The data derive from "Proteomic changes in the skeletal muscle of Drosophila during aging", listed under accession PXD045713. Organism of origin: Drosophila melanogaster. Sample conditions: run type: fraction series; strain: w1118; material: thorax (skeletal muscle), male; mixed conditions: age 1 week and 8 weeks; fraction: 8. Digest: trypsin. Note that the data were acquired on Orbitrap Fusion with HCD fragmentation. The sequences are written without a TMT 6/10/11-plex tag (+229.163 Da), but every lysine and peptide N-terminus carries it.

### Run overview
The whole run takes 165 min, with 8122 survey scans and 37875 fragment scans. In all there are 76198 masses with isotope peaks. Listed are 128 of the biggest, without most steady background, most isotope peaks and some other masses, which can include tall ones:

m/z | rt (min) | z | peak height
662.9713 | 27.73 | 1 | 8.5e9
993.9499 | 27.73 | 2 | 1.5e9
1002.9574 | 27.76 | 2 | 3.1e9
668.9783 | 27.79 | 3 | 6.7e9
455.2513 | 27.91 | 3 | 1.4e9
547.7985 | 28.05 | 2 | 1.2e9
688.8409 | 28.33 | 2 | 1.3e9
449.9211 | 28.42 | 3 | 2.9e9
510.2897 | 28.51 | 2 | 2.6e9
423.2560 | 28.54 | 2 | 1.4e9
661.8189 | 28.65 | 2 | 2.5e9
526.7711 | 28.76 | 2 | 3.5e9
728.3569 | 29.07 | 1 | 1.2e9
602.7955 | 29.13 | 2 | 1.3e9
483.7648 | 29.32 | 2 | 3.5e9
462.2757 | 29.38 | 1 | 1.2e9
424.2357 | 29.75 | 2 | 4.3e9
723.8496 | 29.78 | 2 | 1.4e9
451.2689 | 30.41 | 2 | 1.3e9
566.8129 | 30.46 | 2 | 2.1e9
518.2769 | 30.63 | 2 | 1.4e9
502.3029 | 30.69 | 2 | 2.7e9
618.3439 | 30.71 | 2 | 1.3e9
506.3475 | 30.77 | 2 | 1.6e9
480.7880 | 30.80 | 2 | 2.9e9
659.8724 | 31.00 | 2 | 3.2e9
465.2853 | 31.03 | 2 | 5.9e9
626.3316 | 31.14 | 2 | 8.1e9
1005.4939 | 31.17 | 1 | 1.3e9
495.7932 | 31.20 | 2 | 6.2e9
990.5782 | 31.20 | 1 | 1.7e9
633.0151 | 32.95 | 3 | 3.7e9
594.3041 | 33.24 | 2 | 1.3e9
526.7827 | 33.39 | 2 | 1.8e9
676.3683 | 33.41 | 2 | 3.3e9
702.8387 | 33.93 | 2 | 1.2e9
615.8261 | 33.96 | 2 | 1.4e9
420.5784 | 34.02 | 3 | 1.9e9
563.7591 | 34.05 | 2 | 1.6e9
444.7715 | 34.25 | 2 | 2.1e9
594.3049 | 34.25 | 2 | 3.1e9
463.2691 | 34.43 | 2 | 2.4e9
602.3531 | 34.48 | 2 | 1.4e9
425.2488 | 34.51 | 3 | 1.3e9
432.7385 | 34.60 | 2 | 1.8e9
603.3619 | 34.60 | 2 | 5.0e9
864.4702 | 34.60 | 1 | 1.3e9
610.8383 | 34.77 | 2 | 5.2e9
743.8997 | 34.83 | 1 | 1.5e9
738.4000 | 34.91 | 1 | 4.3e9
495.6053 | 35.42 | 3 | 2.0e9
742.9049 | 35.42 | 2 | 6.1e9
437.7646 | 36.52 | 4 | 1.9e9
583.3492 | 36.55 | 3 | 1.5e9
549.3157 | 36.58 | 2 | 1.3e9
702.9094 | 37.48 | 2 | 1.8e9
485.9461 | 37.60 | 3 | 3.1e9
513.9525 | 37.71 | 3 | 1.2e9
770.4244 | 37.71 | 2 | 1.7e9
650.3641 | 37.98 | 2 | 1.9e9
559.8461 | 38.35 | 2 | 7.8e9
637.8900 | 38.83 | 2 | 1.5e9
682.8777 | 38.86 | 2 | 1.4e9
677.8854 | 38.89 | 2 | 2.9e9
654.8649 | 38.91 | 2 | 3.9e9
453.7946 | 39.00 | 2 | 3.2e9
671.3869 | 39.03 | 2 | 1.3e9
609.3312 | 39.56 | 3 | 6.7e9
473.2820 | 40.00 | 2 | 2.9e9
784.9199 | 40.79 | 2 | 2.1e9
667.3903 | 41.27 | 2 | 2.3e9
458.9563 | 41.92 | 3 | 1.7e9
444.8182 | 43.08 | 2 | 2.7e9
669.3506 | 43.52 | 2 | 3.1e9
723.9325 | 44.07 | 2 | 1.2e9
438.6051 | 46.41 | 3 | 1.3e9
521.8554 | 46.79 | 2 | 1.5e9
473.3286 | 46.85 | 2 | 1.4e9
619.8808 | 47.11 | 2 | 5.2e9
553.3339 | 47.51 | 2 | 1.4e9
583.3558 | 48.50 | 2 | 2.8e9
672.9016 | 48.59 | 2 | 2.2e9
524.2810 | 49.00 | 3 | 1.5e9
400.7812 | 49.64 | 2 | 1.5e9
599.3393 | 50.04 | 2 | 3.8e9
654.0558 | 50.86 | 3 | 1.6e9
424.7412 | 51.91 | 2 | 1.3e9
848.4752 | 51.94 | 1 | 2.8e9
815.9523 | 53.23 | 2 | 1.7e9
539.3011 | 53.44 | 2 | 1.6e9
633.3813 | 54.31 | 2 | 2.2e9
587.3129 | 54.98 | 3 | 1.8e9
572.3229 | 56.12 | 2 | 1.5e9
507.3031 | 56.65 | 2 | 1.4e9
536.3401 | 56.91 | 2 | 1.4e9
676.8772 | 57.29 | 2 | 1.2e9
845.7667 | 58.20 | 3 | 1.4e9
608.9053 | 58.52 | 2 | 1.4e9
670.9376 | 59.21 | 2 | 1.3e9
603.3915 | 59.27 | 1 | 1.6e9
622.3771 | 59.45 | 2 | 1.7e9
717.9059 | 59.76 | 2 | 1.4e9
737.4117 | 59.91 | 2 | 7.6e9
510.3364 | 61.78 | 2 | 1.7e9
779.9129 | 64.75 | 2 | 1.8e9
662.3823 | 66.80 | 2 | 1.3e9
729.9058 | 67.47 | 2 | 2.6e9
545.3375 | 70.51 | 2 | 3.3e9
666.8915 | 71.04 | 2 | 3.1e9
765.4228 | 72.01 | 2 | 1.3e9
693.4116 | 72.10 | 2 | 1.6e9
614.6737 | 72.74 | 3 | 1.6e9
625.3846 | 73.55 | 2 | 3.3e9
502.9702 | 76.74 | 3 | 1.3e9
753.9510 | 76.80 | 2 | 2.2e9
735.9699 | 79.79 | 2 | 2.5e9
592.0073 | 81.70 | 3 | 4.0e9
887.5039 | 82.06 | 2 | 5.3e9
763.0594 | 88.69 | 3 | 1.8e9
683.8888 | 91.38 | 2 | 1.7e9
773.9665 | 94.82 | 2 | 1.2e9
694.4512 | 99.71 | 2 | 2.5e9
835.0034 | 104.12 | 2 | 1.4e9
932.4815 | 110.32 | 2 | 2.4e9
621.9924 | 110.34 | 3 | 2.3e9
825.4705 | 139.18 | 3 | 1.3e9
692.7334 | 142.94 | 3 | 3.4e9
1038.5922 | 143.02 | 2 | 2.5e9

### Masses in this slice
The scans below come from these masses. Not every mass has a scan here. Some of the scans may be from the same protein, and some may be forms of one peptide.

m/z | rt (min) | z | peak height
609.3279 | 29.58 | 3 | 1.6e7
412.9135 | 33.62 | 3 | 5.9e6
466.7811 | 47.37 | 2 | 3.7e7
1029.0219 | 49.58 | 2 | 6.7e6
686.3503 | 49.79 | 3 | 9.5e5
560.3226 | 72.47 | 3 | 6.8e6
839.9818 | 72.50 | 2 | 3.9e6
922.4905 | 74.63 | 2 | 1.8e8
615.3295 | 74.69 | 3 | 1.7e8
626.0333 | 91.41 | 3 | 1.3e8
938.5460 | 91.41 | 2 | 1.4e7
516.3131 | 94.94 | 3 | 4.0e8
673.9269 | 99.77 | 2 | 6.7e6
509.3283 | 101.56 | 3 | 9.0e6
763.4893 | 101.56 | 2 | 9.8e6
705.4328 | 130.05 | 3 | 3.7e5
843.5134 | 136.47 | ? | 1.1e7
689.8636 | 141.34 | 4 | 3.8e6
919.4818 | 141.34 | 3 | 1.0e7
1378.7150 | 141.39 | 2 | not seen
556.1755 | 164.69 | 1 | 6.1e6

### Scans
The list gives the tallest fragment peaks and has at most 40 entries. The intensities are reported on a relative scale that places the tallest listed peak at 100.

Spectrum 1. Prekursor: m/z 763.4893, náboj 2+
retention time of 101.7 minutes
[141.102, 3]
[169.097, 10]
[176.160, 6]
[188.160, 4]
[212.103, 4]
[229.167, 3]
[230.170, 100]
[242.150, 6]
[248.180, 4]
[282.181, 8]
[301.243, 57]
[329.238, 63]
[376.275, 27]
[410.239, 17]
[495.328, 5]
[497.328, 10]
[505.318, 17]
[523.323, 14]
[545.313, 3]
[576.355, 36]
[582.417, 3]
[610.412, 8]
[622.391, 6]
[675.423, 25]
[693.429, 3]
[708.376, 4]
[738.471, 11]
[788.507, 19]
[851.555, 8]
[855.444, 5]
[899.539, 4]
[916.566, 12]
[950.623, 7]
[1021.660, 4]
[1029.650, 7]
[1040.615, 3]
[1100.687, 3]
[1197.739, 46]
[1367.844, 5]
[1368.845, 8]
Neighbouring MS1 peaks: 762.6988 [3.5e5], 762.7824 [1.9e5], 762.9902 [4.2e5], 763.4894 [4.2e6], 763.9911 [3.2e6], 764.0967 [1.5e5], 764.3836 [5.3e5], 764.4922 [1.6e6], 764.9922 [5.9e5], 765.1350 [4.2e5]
Peak assignments: PA-CO internal (141.102), PA internal (169.097), intact tag (230.170), LQ internal (242.150), PAL internal (282.181), a1 (301.243), b1 (329.238), y1 (376.275), PALQ internal (410.239), b3 (497.328), y2 (505.318), PALQL internal (523.323), y3 (576.355), a4 (582.417), b4 (610.412), PALQLV internal (622.391), y4 (675.423), b5 (738.471), y5 (788.507), b6 (851.555), y6-NH3 (899.539), y6 (916.566), b7 (950.623), b8 (1021.660), y7 (1029.650), y8 (1100.687), y9 (1197.739)
Ranked matches:
1. VPALQLVAEK | secure, 99%

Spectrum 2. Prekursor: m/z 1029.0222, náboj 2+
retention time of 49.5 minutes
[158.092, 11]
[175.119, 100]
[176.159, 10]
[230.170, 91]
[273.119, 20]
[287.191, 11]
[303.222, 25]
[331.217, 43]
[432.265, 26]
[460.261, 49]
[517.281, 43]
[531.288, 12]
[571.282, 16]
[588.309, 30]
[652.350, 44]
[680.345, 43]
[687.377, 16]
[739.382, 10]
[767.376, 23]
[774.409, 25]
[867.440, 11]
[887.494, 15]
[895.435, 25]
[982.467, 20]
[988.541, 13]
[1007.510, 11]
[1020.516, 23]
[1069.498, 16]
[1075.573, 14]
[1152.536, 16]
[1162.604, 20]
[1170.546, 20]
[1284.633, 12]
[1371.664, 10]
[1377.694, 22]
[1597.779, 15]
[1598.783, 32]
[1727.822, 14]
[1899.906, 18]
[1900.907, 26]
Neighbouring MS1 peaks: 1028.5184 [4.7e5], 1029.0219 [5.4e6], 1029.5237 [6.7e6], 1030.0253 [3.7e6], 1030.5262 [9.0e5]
Peak assignments: y1-NH3 (158.092), y1 (175.119), intact tag (230.170), y2-NH3 (273.119), a1 (303.222), b1 (331.217), a2 (432.265), b2 (460.261), b3 (517.281), y5 (531.288), y6-NH3 (571.282), y6 (588.309), a4 (652.350), b4 (680.345), y7 (687.377), a5 (739.382), b5 (767.376), y8 (774.409), a6 (867.440), y9 (887.494), b6 (895.435), b7 (982.467), y10 (988.541), p-NH3^2 (1020.516), b8 (1069.498), y11 (1075.573), b9-H2O (1152.536), y12 (1162.604), b9 (1170.546), y14 (1377.694), b14 (1597.779)
Ranked matches:
1. TEGYSQSSTISVGAGLDR | secure, 99%

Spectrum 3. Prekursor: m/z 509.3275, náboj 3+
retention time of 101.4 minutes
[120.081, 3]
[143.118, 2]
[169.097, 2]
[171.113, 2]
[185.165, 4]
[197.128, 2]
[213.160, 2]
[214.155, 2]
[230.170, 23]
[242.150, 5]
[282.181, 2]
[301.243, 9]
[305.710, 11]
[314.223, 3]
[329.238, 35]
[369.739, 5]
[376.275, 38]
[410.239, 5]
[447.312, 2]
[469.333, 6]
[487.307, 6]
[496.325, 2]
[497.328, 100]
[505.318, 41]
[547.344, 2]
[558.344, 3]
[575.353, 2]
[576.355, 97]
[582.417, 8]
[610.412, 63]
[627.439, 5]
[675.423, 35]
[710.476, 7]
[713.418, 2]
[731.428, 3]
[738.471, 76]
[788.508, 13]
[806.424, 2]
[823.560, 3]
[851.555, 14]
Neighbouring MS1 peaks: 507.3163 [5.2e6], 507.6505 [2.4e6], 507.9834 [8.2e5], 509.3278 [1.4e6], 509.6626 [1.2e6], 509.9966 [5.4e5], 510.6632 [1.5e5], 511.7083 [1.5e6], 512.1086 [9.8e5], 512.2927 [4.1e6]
Same neutral mass as scan 1, at another charge and at about the same time. Shared peaks include scan 1's b4, b5, b6, y1, y2, y3, y4 and y5.
Peak assignments: VA-CO internal (143.118), PA internal (169.097), VA internal (171.113), LV-CO internal (185.165), LV internal (213.160), LQ-CO internal (214.155), intact tag (230.170), LQ internal (242.150), PAL internal (282.181), a1 (301.243), b1 (329.238), y1 (376.275), PALQ internal (410.239), a3 (469.333), y2-H2O (487.307), b3 (497.328), y2 (505.318), y3-H2O (558.344), y3 (576.355), a4 (582.417), b4 (610.412), y4 (675.423), a5 (710.476), b5 (738.471), y5 (788.508), a6 (823.560), b6 (851.555)
Ranked matches:
1. VPALQLVAEK | secure, 99%

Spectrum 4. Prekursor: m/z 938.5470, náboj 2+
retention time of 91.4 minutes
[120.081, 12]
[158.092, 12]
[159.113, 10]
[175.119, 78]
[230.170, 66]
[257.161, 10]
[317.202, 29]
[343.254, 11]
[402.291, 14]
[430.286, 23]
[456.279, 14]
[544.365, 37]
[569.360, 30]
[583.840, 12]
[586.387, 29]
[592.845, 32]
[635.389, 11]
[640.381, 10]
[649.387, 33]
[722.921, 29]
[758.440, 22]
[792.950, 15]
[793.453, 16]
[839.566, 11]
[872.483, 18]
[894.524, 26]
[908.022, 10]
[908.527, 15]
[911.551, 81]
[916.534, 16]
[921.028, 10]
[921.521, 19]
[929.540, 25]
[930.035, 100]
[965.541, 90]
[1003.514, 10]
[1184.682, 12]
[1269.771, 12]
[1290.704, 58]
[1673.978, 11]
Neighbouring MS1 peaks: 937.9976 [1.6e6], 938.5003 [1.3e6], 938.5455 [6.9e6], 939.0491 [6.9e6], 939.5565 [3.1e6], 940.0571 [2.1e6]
Peak assignments: imm. F (120.081), y1-NH3 (158.092), y1 (175.119), intact tag (230.170), y2-NH3 (257.161), b1 (317.202), a2 (402.291), b2 (430.286), b3-NH3 (569.360), b9-H2O^2 (583.840), b3 (586.387), b9^2 (592.845), b10-H2O^2 (640.381), b10^2 (649.387), b11^2 (722.921), b12^2 (758.440), b13-H2O^2 (792.950), y7 (793.453), b6-NH3 (894.524), b6 (911.551), p-H2O^2 (929.540), p-NH3^2 (930.035), y9 (965.541), b9 (1184.682), y12 (1290.704)
Ranked matches:
1. SIRPLDTATIFASVR | secure, 99%

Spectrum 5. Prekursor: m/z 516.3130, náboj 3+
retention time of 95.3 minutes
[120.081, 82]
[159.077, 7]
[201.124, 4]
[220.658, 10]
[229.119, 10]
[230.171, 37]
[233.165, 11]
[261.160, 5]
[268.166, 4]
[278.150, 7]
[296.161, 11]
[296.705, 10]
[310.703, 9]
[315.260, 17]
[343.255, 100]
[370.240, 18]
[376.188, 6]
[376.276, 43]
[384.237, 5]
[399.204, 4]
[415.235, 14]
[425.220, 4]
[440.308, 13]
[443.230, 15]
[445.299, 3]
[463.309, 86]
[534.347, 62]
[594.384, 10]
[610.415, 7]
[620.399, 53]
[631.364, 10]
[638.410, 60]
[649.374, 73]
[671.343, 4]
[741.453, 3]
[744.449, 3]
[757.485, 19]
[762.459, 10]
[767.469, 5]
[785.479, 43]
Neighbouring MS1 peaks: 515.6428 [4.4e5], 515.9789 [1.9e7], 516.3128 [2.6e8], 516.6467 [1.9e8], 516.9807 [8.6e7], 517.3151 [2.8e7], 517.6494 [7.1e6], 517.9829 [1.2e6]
Peak assignments: imm. F (120.081), AS internal (159.077), LD-CO internal (201.124), LD internal (229.119), intact tag (230.171), FL-CO internal (233.165), FL internal (261.160), PPT-H2O internal (278.150), PPT internal (296.161), a1 (315.260), b1 (343.255), FLD internal (376.188), y1 (376.276), b2 (440.308), PPTF internal (443.230), y2-H2O (445.299), y2 (463.309), y3 (534.347), a4 (610.415), b4-H2O (620.399), y4-H2O (631.364), b4 (638.410), y4 (649.374), PPTFLD internal (671.343), y5-H2O (744.449), a5 (757.485), y5 (762.459), b5-H2O (767.469), b5 (785.479)
Ranked matches:
1. LPPTFLDASK | secure, 99%

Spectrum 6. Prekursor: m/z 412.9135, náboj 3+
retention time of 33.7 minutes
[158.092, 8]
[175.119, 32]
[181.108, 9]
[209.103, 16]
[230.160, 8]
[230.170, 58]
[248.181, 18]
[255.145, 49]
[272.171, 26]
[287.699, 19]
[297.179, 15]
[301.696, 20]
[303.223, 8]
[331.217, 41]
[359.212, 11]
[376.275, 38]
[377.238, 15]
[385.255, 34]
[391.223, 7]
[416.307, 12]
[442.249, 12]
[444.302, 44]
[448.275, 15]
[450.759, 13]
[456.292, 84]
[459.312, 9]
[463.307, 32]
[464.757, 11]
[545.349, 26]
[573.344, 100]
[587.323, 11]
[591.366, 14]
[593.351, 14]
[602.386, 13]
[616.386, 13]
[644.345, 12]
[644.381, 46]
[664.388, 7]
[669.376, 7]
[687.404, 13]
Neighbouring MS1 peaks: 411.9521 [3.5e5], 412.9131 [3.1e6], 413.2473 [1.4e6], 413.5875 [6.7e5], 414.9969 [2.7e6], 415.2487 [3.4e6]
Peak assignments: y1-NH3 (158.092), y1 (175.119), AH-CO internal (181.108), AH internal (209.103), intact tag (230.170), y2-NH3 (255.145), y2 (272.171), y5^2 (297.179), a1 (303.223), b1 (331.217), y3 (385.255), b5^2 (391.223), a2 (416.307), b2 (444.302), y4 (456.292), a3 (545.349), b3 (573.344), y5 (593.351), a4 (616.386), b4 (644.381), y6 (664.388)
Ranked matches:
1. TLEAHALPR | secure, 99%

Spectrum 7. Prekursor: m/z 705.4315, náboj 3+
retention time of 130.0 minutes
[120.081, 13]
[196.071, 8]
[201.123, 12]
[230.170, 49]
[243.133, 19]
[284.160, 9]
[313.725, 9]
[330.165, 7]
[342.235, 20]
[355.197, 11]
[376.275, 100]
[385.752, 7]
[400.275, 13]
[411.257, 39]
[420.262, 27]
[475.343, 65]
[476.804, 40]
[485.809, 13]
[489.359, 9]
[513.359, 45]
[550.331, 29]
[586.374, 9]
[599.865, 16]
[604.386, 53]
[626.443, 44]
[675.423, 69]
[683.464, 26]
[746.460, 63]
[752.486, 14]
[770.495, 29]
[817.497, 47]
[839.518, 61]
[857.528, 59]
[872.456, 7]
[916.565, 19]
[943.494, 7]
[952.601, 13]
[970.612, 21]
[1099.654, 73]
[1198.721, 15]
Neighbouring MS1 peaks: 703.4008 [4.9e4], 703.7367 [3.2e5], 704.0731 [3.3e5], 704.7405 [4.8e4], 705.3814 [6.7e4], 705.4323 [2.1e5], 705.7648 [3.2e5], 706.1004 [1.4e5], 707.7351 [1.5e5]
Peak assignments: SL internal (201.123), intact tag (230.170), LE internal (243.133), SLE internal (330.165), y1 (376.275), b2 (400.275), y2 (475.343), b3 (513.359), y3-H2O (586.374), y3 (604.386), b4 (626.443), y4 (675.423), b5 (683.464), y5 (746.460), b6-H2O (752.486), b6 (770.495), y6 (817.497), b7-H2O (839.518), b7 (857.528), y7 (916.565), b8-H2O (952.601), b8 (970.612), b9 (1099.654), b10 (1198.721)
Ranked matches:
1. AVLLGSSLEVVAAAEVK | secure, 99%

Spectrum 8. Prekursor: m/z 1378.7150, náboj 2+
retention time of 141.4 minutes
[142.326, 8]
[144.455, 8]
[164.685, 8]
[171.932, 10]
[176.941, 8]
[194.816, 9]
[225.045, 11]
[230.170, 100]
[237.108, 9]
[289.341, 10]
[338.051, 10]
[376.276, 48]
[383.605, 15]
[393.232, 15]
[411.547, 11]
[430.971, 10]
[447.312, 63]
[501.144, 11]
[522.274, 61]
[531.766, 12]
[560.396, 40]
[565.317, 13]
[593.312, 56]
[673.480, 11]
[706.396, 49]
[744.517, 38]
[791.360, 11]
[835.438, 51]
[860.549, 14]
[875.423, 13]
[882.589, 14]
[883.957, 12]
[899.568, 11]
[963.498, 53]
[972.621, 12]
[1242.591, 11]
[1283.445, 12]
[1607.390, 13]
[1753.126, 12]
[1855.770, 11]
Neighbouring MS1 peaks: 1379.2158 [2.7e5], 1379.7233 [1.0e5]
Peak assignments: intact tag (230.170), y1 (376.276), b1 (393.232), y2 (447.312), b2 (522.274), y3 (560.396), a3 (565.317), b3 (593.312), y4 (673.480), b4 (706.396), y5 (744.517), b5 (835.438), b6 (963.498), y7 (972.621)
Ranked matches:
1. YEALEQYDEADEVLDAIIAK | secure, 99%

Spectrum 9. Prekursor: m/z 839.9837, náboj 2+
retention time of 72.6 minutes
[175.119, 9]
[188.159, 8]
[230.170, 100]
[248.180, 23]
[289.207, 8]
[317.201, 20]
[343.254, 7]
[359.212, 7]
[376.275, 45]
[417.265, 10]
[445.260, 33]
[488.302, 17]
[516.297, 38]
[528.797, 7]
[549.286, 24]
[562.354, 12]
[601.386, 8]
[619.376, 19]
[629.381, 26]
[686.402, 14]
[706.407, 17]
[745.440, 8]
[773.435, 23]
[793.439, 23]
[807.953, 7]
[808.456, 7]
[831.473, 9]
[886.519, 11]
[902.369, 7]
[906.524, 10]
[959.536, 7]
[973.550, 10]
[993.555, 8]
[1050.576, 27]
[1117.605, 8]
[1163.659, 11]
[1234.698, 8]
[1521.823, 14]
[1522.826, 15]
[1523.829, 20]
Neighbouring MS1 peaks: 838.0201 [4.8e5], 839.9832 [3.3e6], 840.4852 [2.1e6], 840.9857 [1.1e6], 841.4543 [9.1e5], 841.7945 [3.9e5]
Peak assignments: intact tag (230.170), a1 (289.207), b1 (317.201), y1 (376.275), a2 (417.265), b2 (445.260), a3 (488.302), b3 (516.297), y2 (562.354), a4 (601.386), y3 (619.376), b4 (629.381), b5 (686.402), y4 (706.407), a6 (745.440), b6 (773.435), y5 (793.439), p-NH3^2 (831.473), b7 (886.519), y6 (906.524), b8 (973.550), y7 (993.555), y8 (1050.576), b10 (1117.605), y9 (1163.659), y10 (1234.698)
Ranked matches:
1. SQALGSLSSGWK | secure, 99%

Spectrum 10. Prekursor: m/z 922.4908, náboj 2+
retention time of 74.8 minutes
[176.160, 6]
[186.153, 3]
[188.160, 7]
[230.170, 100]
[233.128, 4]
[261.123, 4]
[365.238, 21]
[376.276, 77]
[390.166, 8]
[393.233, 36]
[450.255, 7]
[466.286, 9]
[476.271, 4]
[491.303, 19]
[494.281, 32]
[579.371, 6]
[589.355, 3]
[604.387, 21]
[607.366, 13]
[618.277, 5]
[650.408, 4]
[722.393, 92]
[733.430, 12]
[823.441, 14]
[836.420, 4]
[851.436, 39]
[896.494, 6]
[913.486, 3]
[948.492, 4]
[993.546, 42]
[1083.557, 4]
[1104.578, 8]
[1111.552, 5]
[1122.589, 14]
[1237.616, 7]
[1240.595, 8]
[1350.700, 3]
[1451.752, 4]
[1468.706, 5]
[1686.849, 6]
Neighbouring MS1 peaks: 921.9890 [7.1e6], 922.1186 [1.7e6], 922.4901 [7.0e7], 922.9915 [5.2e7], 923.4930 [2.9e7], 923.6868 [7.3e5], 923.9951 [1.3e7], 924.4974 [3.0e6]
Peak assignments: intact tag (230.170), PY-CO internal (233.128), PY internal (261.123), a1 (365.238), y1 (376.276), EPY internal (390.166), b1 (393.233), a2 (466.286), b2-H2O (476.271), y2 (491.303), b2 (494.281), a3 (579.371), b3-H2O (589.355), y3 (604.387), b3 (607.366), PYELD internal (618.277), b4 (722.393), y4 (733.430), a5 (823.441), b5 (851.436), y5 (896.494), p-H2O^2 (913.486), b6 (948.492), y6 (993.546), a7 (1083.557), y7-H2O (1104.578), b7 (1111.552), y7 (1122.589), y8 (1237.616), b8 (1240.595), y9 (1350.700), y10 (1451.752), b10 (1468.706)
Ranked matches:
1. YTLDEPYELDK | secure, 99%

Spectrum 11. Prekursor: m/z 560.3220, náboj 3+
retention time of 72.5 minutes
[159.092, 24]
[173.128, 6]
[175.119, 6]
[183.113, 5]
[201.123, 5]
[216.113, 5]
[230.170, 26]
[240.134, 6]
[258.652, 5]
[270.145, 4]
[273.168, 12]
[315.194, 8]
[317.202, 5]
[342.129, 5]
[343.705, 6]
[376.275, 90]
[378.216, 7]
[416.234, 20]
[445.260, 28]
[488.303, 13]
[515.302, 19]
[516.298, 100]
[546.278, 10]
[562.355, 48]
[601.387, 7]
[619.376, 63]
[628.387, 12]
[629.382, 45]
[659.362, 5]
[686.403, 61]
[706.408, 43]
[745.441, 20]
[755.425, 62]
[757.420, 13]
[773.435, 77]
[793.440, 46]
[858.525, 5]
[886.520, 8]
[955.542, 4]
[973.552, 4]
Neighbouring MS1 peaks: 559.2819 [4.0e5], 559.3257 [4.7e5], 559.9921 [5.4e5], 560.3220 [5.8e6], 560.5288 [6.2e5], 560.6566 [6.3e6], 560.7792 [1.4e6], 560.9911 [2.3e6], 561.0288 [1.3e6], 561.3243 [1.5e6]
Same neutral mass as scan 9, in a different charge state and at about the same time. The peaks in common include scan 9's b6, b7, b8, y1, y2, y3, y4 and y5.
Peak assignments: imm. W (159.092), SL-CO internal (173.128), SL-H2O internal (183.113), SL internal (201.123), intact tag (230.170), y2-NH3^2 (273.168), b1 (317.202), y1 (376.275), b2 (445.260), a3 (488.303), b3 (516.298), y2 (562.355), a4 (601.387), y3 (619.376), b4 (629.382), b5 (686.403), y4 (706.408), a6 (745.441), b6-H2O (755.425), b6 (773.435), y5 (793.440), a7 (858.525), b7 (886.520), b8-H2O (955.542), b8 (973.552)
Ranked matches:
1. SQALGSLSSGWK | secure, 99%

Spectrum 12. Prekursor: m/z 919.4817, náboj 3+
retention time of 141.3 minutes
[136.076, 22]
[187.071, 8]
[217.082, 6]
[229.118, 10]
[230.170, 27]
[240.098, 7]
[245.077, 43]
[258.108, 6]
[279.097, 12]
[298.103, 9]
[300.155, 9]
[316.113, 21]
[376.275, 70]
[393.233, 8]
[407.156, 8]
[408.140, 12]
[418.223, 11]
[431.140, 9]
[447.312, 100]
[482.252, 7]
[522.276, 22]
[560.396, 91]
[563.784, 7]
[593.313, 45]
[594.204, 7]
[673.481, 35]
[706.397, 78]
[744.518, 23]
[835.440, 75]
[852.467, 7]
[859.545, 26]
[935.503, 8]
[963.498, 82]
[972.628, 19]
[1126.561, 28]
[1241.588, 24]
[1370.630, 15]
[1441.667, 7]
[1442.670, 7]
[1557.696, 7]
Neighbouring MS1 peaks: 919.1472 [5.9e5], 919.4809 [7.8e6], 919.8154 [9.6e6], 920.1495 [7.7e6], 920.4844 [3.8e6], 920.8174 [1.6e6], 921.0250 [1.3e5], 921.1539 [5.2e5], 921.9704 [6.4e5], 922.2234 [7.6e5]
The same neutral mass as scan 8, at another charge and at about the same time. Recurring here: scan 8's b5, b6, y1, y2, y3, y4, y5 and y7.
Peak assignments: imm. Y (136.076), AD internal (187.071), DE-CO internal (217.082), EV internal (229.118), intact tag (230.170), EQ-H2O internal (240.098), DE internal (245.077), EQ internal (258.108), YD internal (279.097), DEA-H2O internal (298.103), LDA internal (300.155), DEA internal (316.113), y1 (376.275), b1 (393.233), QYD internal (407.156), YDE internal (408.140), DEAD internal (431.140), y2 (447.312), b2 (522.276), y3 (560.396), b3 (593.313), y4 (673.481), b4 (706.397), y5 (744.518), b5 (835.440), y6 (859.545), a6 (935.503), b6 (963.498), y7 (972.628), b7 (1126.561), b8 (1241.588), b9 (1370.630), b10 (1441.667), b10 isotope (1442.670)
Ranked matches:
1. YEALEQYDEADEVLDAIIAK | secure, 99%

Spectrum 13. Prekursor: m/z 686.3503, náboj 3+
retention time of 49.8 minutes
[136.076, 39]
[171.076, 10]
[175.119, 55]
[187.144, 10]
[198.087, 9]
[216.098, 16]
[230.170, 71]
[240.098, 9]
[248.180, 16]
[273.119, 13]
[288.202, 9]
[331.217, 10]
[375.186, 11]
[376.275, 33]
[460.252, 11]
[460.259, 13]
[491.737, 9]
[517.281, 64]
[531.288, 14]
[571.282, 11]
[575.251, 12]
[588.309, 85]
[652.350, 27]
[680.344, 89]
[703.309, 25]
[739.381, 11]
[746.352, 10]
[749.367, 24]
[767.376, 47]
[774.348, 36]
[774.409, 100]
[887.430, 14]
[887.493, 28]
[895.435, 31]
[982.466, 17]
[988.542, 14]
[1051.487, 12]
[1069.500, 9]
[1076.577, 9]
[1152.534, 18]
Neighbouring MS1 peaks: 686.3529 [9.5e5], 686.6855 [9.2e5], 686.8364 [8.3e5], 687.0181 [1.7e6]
Same neutral mass as scan 2, at another charge and at about the same time. Recurring here: scan 2's b7, b8, y1, y5, y6, y8, y9 and y10.
Peak assignments: imm. Y (136.076), y1 (175.119), SQ-H2O internal (198.087), SQ internal (216.098), intact tag (230.170), y2-NH3 (273.119), b1 (331.217), y4 (460.252), b2 (460.259), b3 (517.281), y5 (531.288), y6-NH3 (571.282), y6 (588.309), a4 (652.350), b4 (680.344), a5 (739.381), b5-H2O (749.367), b5 (767.376), y8 (774.409), y9 (887.493), b6 (895.435), b7 (982.466), y10 (988.542), b8-H2O (1051.487), b8 (1069.500), b9-H2O (1152.534)
Ranked matches:
1. TEGYSQSSTISVGAGLDR | secure, 99%

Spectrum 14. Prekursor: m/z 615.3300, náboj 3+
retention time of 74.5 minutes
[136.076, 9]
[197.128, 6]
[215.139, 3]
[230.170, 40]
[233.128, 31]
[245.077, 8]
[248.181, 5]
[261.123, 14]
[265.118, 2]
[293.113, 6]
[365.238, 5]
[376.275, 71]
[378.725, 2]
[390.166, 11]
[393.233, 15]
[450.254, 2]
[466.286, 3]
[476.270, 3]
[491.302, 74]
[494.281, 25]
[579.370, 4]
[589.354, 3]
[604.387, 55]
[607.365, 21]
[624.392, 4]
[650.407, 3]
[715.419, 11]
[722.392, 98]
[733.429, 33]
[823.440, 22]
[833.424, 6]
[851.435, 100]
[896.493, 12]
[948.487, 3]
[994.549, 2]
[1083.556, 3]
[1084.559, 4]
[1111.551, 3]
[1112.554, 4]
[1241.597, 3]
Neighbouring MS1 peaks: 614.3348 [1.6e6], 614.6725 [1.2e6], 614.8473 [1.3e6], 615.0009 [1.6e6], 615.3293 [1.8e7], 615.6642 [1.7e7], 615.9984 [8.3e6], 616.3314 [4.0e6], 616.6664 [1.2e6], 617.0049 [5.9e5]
The same neutral mass as scan 10, at another charge and at about the same time. Shared peaks include that scan's b5, b6, b7, y1, y2, y3, y4 and y5.
Peak assignments: imm. Y (136.076), TL-H2O internal (197.128), TL internal (215.139), intact tag (230.170), PY-CO internal (233.128), DE internal (245.077), PY internal (261.123), YE-CO internal (265.118), YE internal (293.113), a1 (365.238), y1 (376.275), EPY internal (390.166), b1 (393.233), a2 (466.286), b2-H2O (476.270), y2 (491.302), b2 (494.281), a3 (579.370), b3-H2O (589.354), y3 (604.387), b3 (607.365), y4-H2O (715.419), b4 (722.392), y4 (733.429), a5 (823.440), b5-H2O (833.424), b5 (851.435), y5 (896.493), b6 (948.487), a7 (1083.556), b7 (1111.551)
Ranked matches:
1. YTLDEPYELDK | secure, 99%

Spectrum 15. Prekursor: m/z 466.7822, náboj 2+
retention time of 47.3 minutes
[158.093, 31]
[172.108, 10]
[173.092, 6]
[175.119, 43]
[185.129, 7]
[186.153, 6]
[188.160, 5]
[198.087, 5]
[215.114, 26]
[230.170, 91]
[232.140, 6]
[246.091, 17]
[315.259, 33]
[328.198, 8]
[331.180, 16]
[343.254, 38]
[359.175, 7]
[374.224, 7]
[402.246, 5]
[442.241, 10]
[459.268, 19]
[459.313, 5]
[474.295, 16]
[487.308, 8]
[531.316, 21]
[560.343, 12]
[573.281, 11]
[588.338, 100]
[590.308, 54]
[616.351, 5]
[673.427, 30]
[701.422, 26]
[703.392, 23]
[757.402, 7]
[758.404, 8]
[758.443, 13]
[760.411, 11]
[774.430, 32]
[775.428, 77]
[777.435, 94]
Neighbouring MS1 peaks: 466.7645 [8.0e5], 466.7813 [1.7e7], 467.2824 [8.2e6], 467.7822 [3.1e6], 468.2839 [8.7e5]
Peak assignments: y1-NH3 (158.093), y1 (175.119), y2-NH3 (215.114), intact tag (230.170), y2 (232.140), MGG internal (246.091), a1 (315.259), y3-NH3 (328.198), b1 (343.254), MGGL internal (359.175), y4 (402.246), y5-NH3 (442.241), y5 (459.268), b2 (474.295), b3 (531.316), a4 (560.343), y6-NH3 (573.281), b4 (588.338), y6 (590.308), a5 (673.427), b5 (701.422), b6 (758.443)
Ranked matches:
1. IMGGLGR | secure, 99%

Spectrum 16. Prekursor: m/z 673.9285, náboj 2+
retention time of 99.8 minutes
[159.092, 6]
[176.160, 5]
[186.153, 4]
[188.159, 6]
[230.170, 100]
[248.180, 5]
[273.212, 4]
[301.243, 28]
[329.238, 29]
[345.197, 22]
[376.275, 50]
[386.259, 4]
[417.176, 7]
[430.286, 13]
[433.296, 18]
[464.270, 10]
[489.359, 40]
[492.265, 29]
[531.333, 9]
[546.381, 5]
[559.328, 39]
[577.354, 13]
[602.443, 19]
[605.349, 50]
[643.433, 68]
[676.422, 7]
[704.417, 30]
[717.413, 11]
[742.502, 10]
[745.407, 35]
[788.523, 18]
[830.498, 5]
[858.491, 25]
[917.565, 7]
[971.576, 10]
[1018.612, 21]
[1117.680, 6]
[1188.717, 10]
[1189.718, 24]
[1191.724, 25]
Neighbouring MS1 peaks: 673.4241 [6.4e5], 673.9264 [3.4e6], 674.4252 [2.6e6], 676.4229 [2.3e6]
Peak assignments: intact tag (230.170), b1 (345.197), y1 (376.275), y2 (433.296), a2 (464.270), b2 (492.265), y3 (546.381), a3 (577.354), b3 (605.349), y4 (643.433), a4 (676.422), b4 (704.417), y5 (742.502), b7 (971.576)
Ranked matches:
1. DFLVPIGK | secure, 99%

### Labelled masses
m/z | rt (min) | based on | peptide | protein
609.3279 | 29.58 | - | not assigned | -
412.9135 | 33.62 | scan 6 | TLEAHALPR | Pdhb
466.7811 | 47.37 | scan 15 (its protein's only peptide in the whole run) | IMGGLGR | Rh50 (rests on one peptide)
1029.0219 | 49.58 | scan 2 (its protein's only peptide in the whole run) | TEGYSQSSTISVGAGLDR | dl (rests on one peptide)
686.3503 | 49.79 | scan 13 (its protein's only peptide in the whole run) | TEGYSQSSTISVGAGLDR | dl (rests on one peptide)
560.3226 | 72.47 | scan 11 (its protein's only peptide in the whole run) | SQALGSLSSGWK | RH01643p (C6SV56) (rests on one peptide)
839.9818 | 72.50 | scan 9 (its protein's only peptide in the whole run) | SQALGSLSSGWK | RH01643p (C6SV56) (rests on one peptide)
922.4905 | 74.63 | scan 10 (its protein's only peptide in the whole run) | YTLDEPYELDK | GstO2 (rests on one peptide)
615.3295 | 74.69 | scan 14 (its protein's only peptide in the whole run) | YTLDEPYELDK | GstO2 (rests on one peptide)
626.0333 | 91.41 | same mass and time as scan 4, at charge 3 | SIRPLDTATIFASVR | Pdhb
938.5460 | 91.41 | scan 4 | SIRPLDTATIFASVR | Pdhb
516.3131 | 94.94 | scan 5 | LPPTFLDASK | ATPsyngamma
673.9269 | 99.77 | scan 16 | DFLVPIGK | Pdhb
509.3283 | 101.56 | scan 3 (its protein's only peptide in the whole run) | VPALQLVAEK | GstO3 (rests on one peptide)
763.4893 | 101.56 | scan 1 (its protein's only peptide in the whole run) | VPALQLVAEK | GstO3 (rests on one peptide)
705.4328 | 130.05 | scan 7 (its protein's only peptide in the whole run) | AVLLGSSLEVVAAAEVK | Xylulose kinase (Q9VEQ0) (rests on one peptide)
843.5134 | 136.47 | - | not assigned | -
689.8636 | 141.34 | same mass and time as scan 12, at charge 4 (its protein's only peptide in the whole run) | YEALEQYDEADEVLDAIIAK | EMC2A (rests on one peptide)
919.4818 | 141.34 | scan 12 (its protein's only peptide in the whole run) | YEALEQYDEADEVLDAIIAK | EMC2A (rests on one peptide)
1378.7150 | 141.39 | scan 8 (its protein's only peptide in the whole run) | YEALEQYDEADEVLDAIIAK | EMC2A (rests on one peptide)
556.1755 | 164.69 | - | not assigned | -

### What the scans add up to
- Scans 4, 6 and 16: 3 peptides of Pyruvate dehydrogenase E1 component subunit beta, mitochondrial (Pdhb, Q7K5K3). These scans cover residues 216-223, 266-280 and 333-341 of its 365 residues.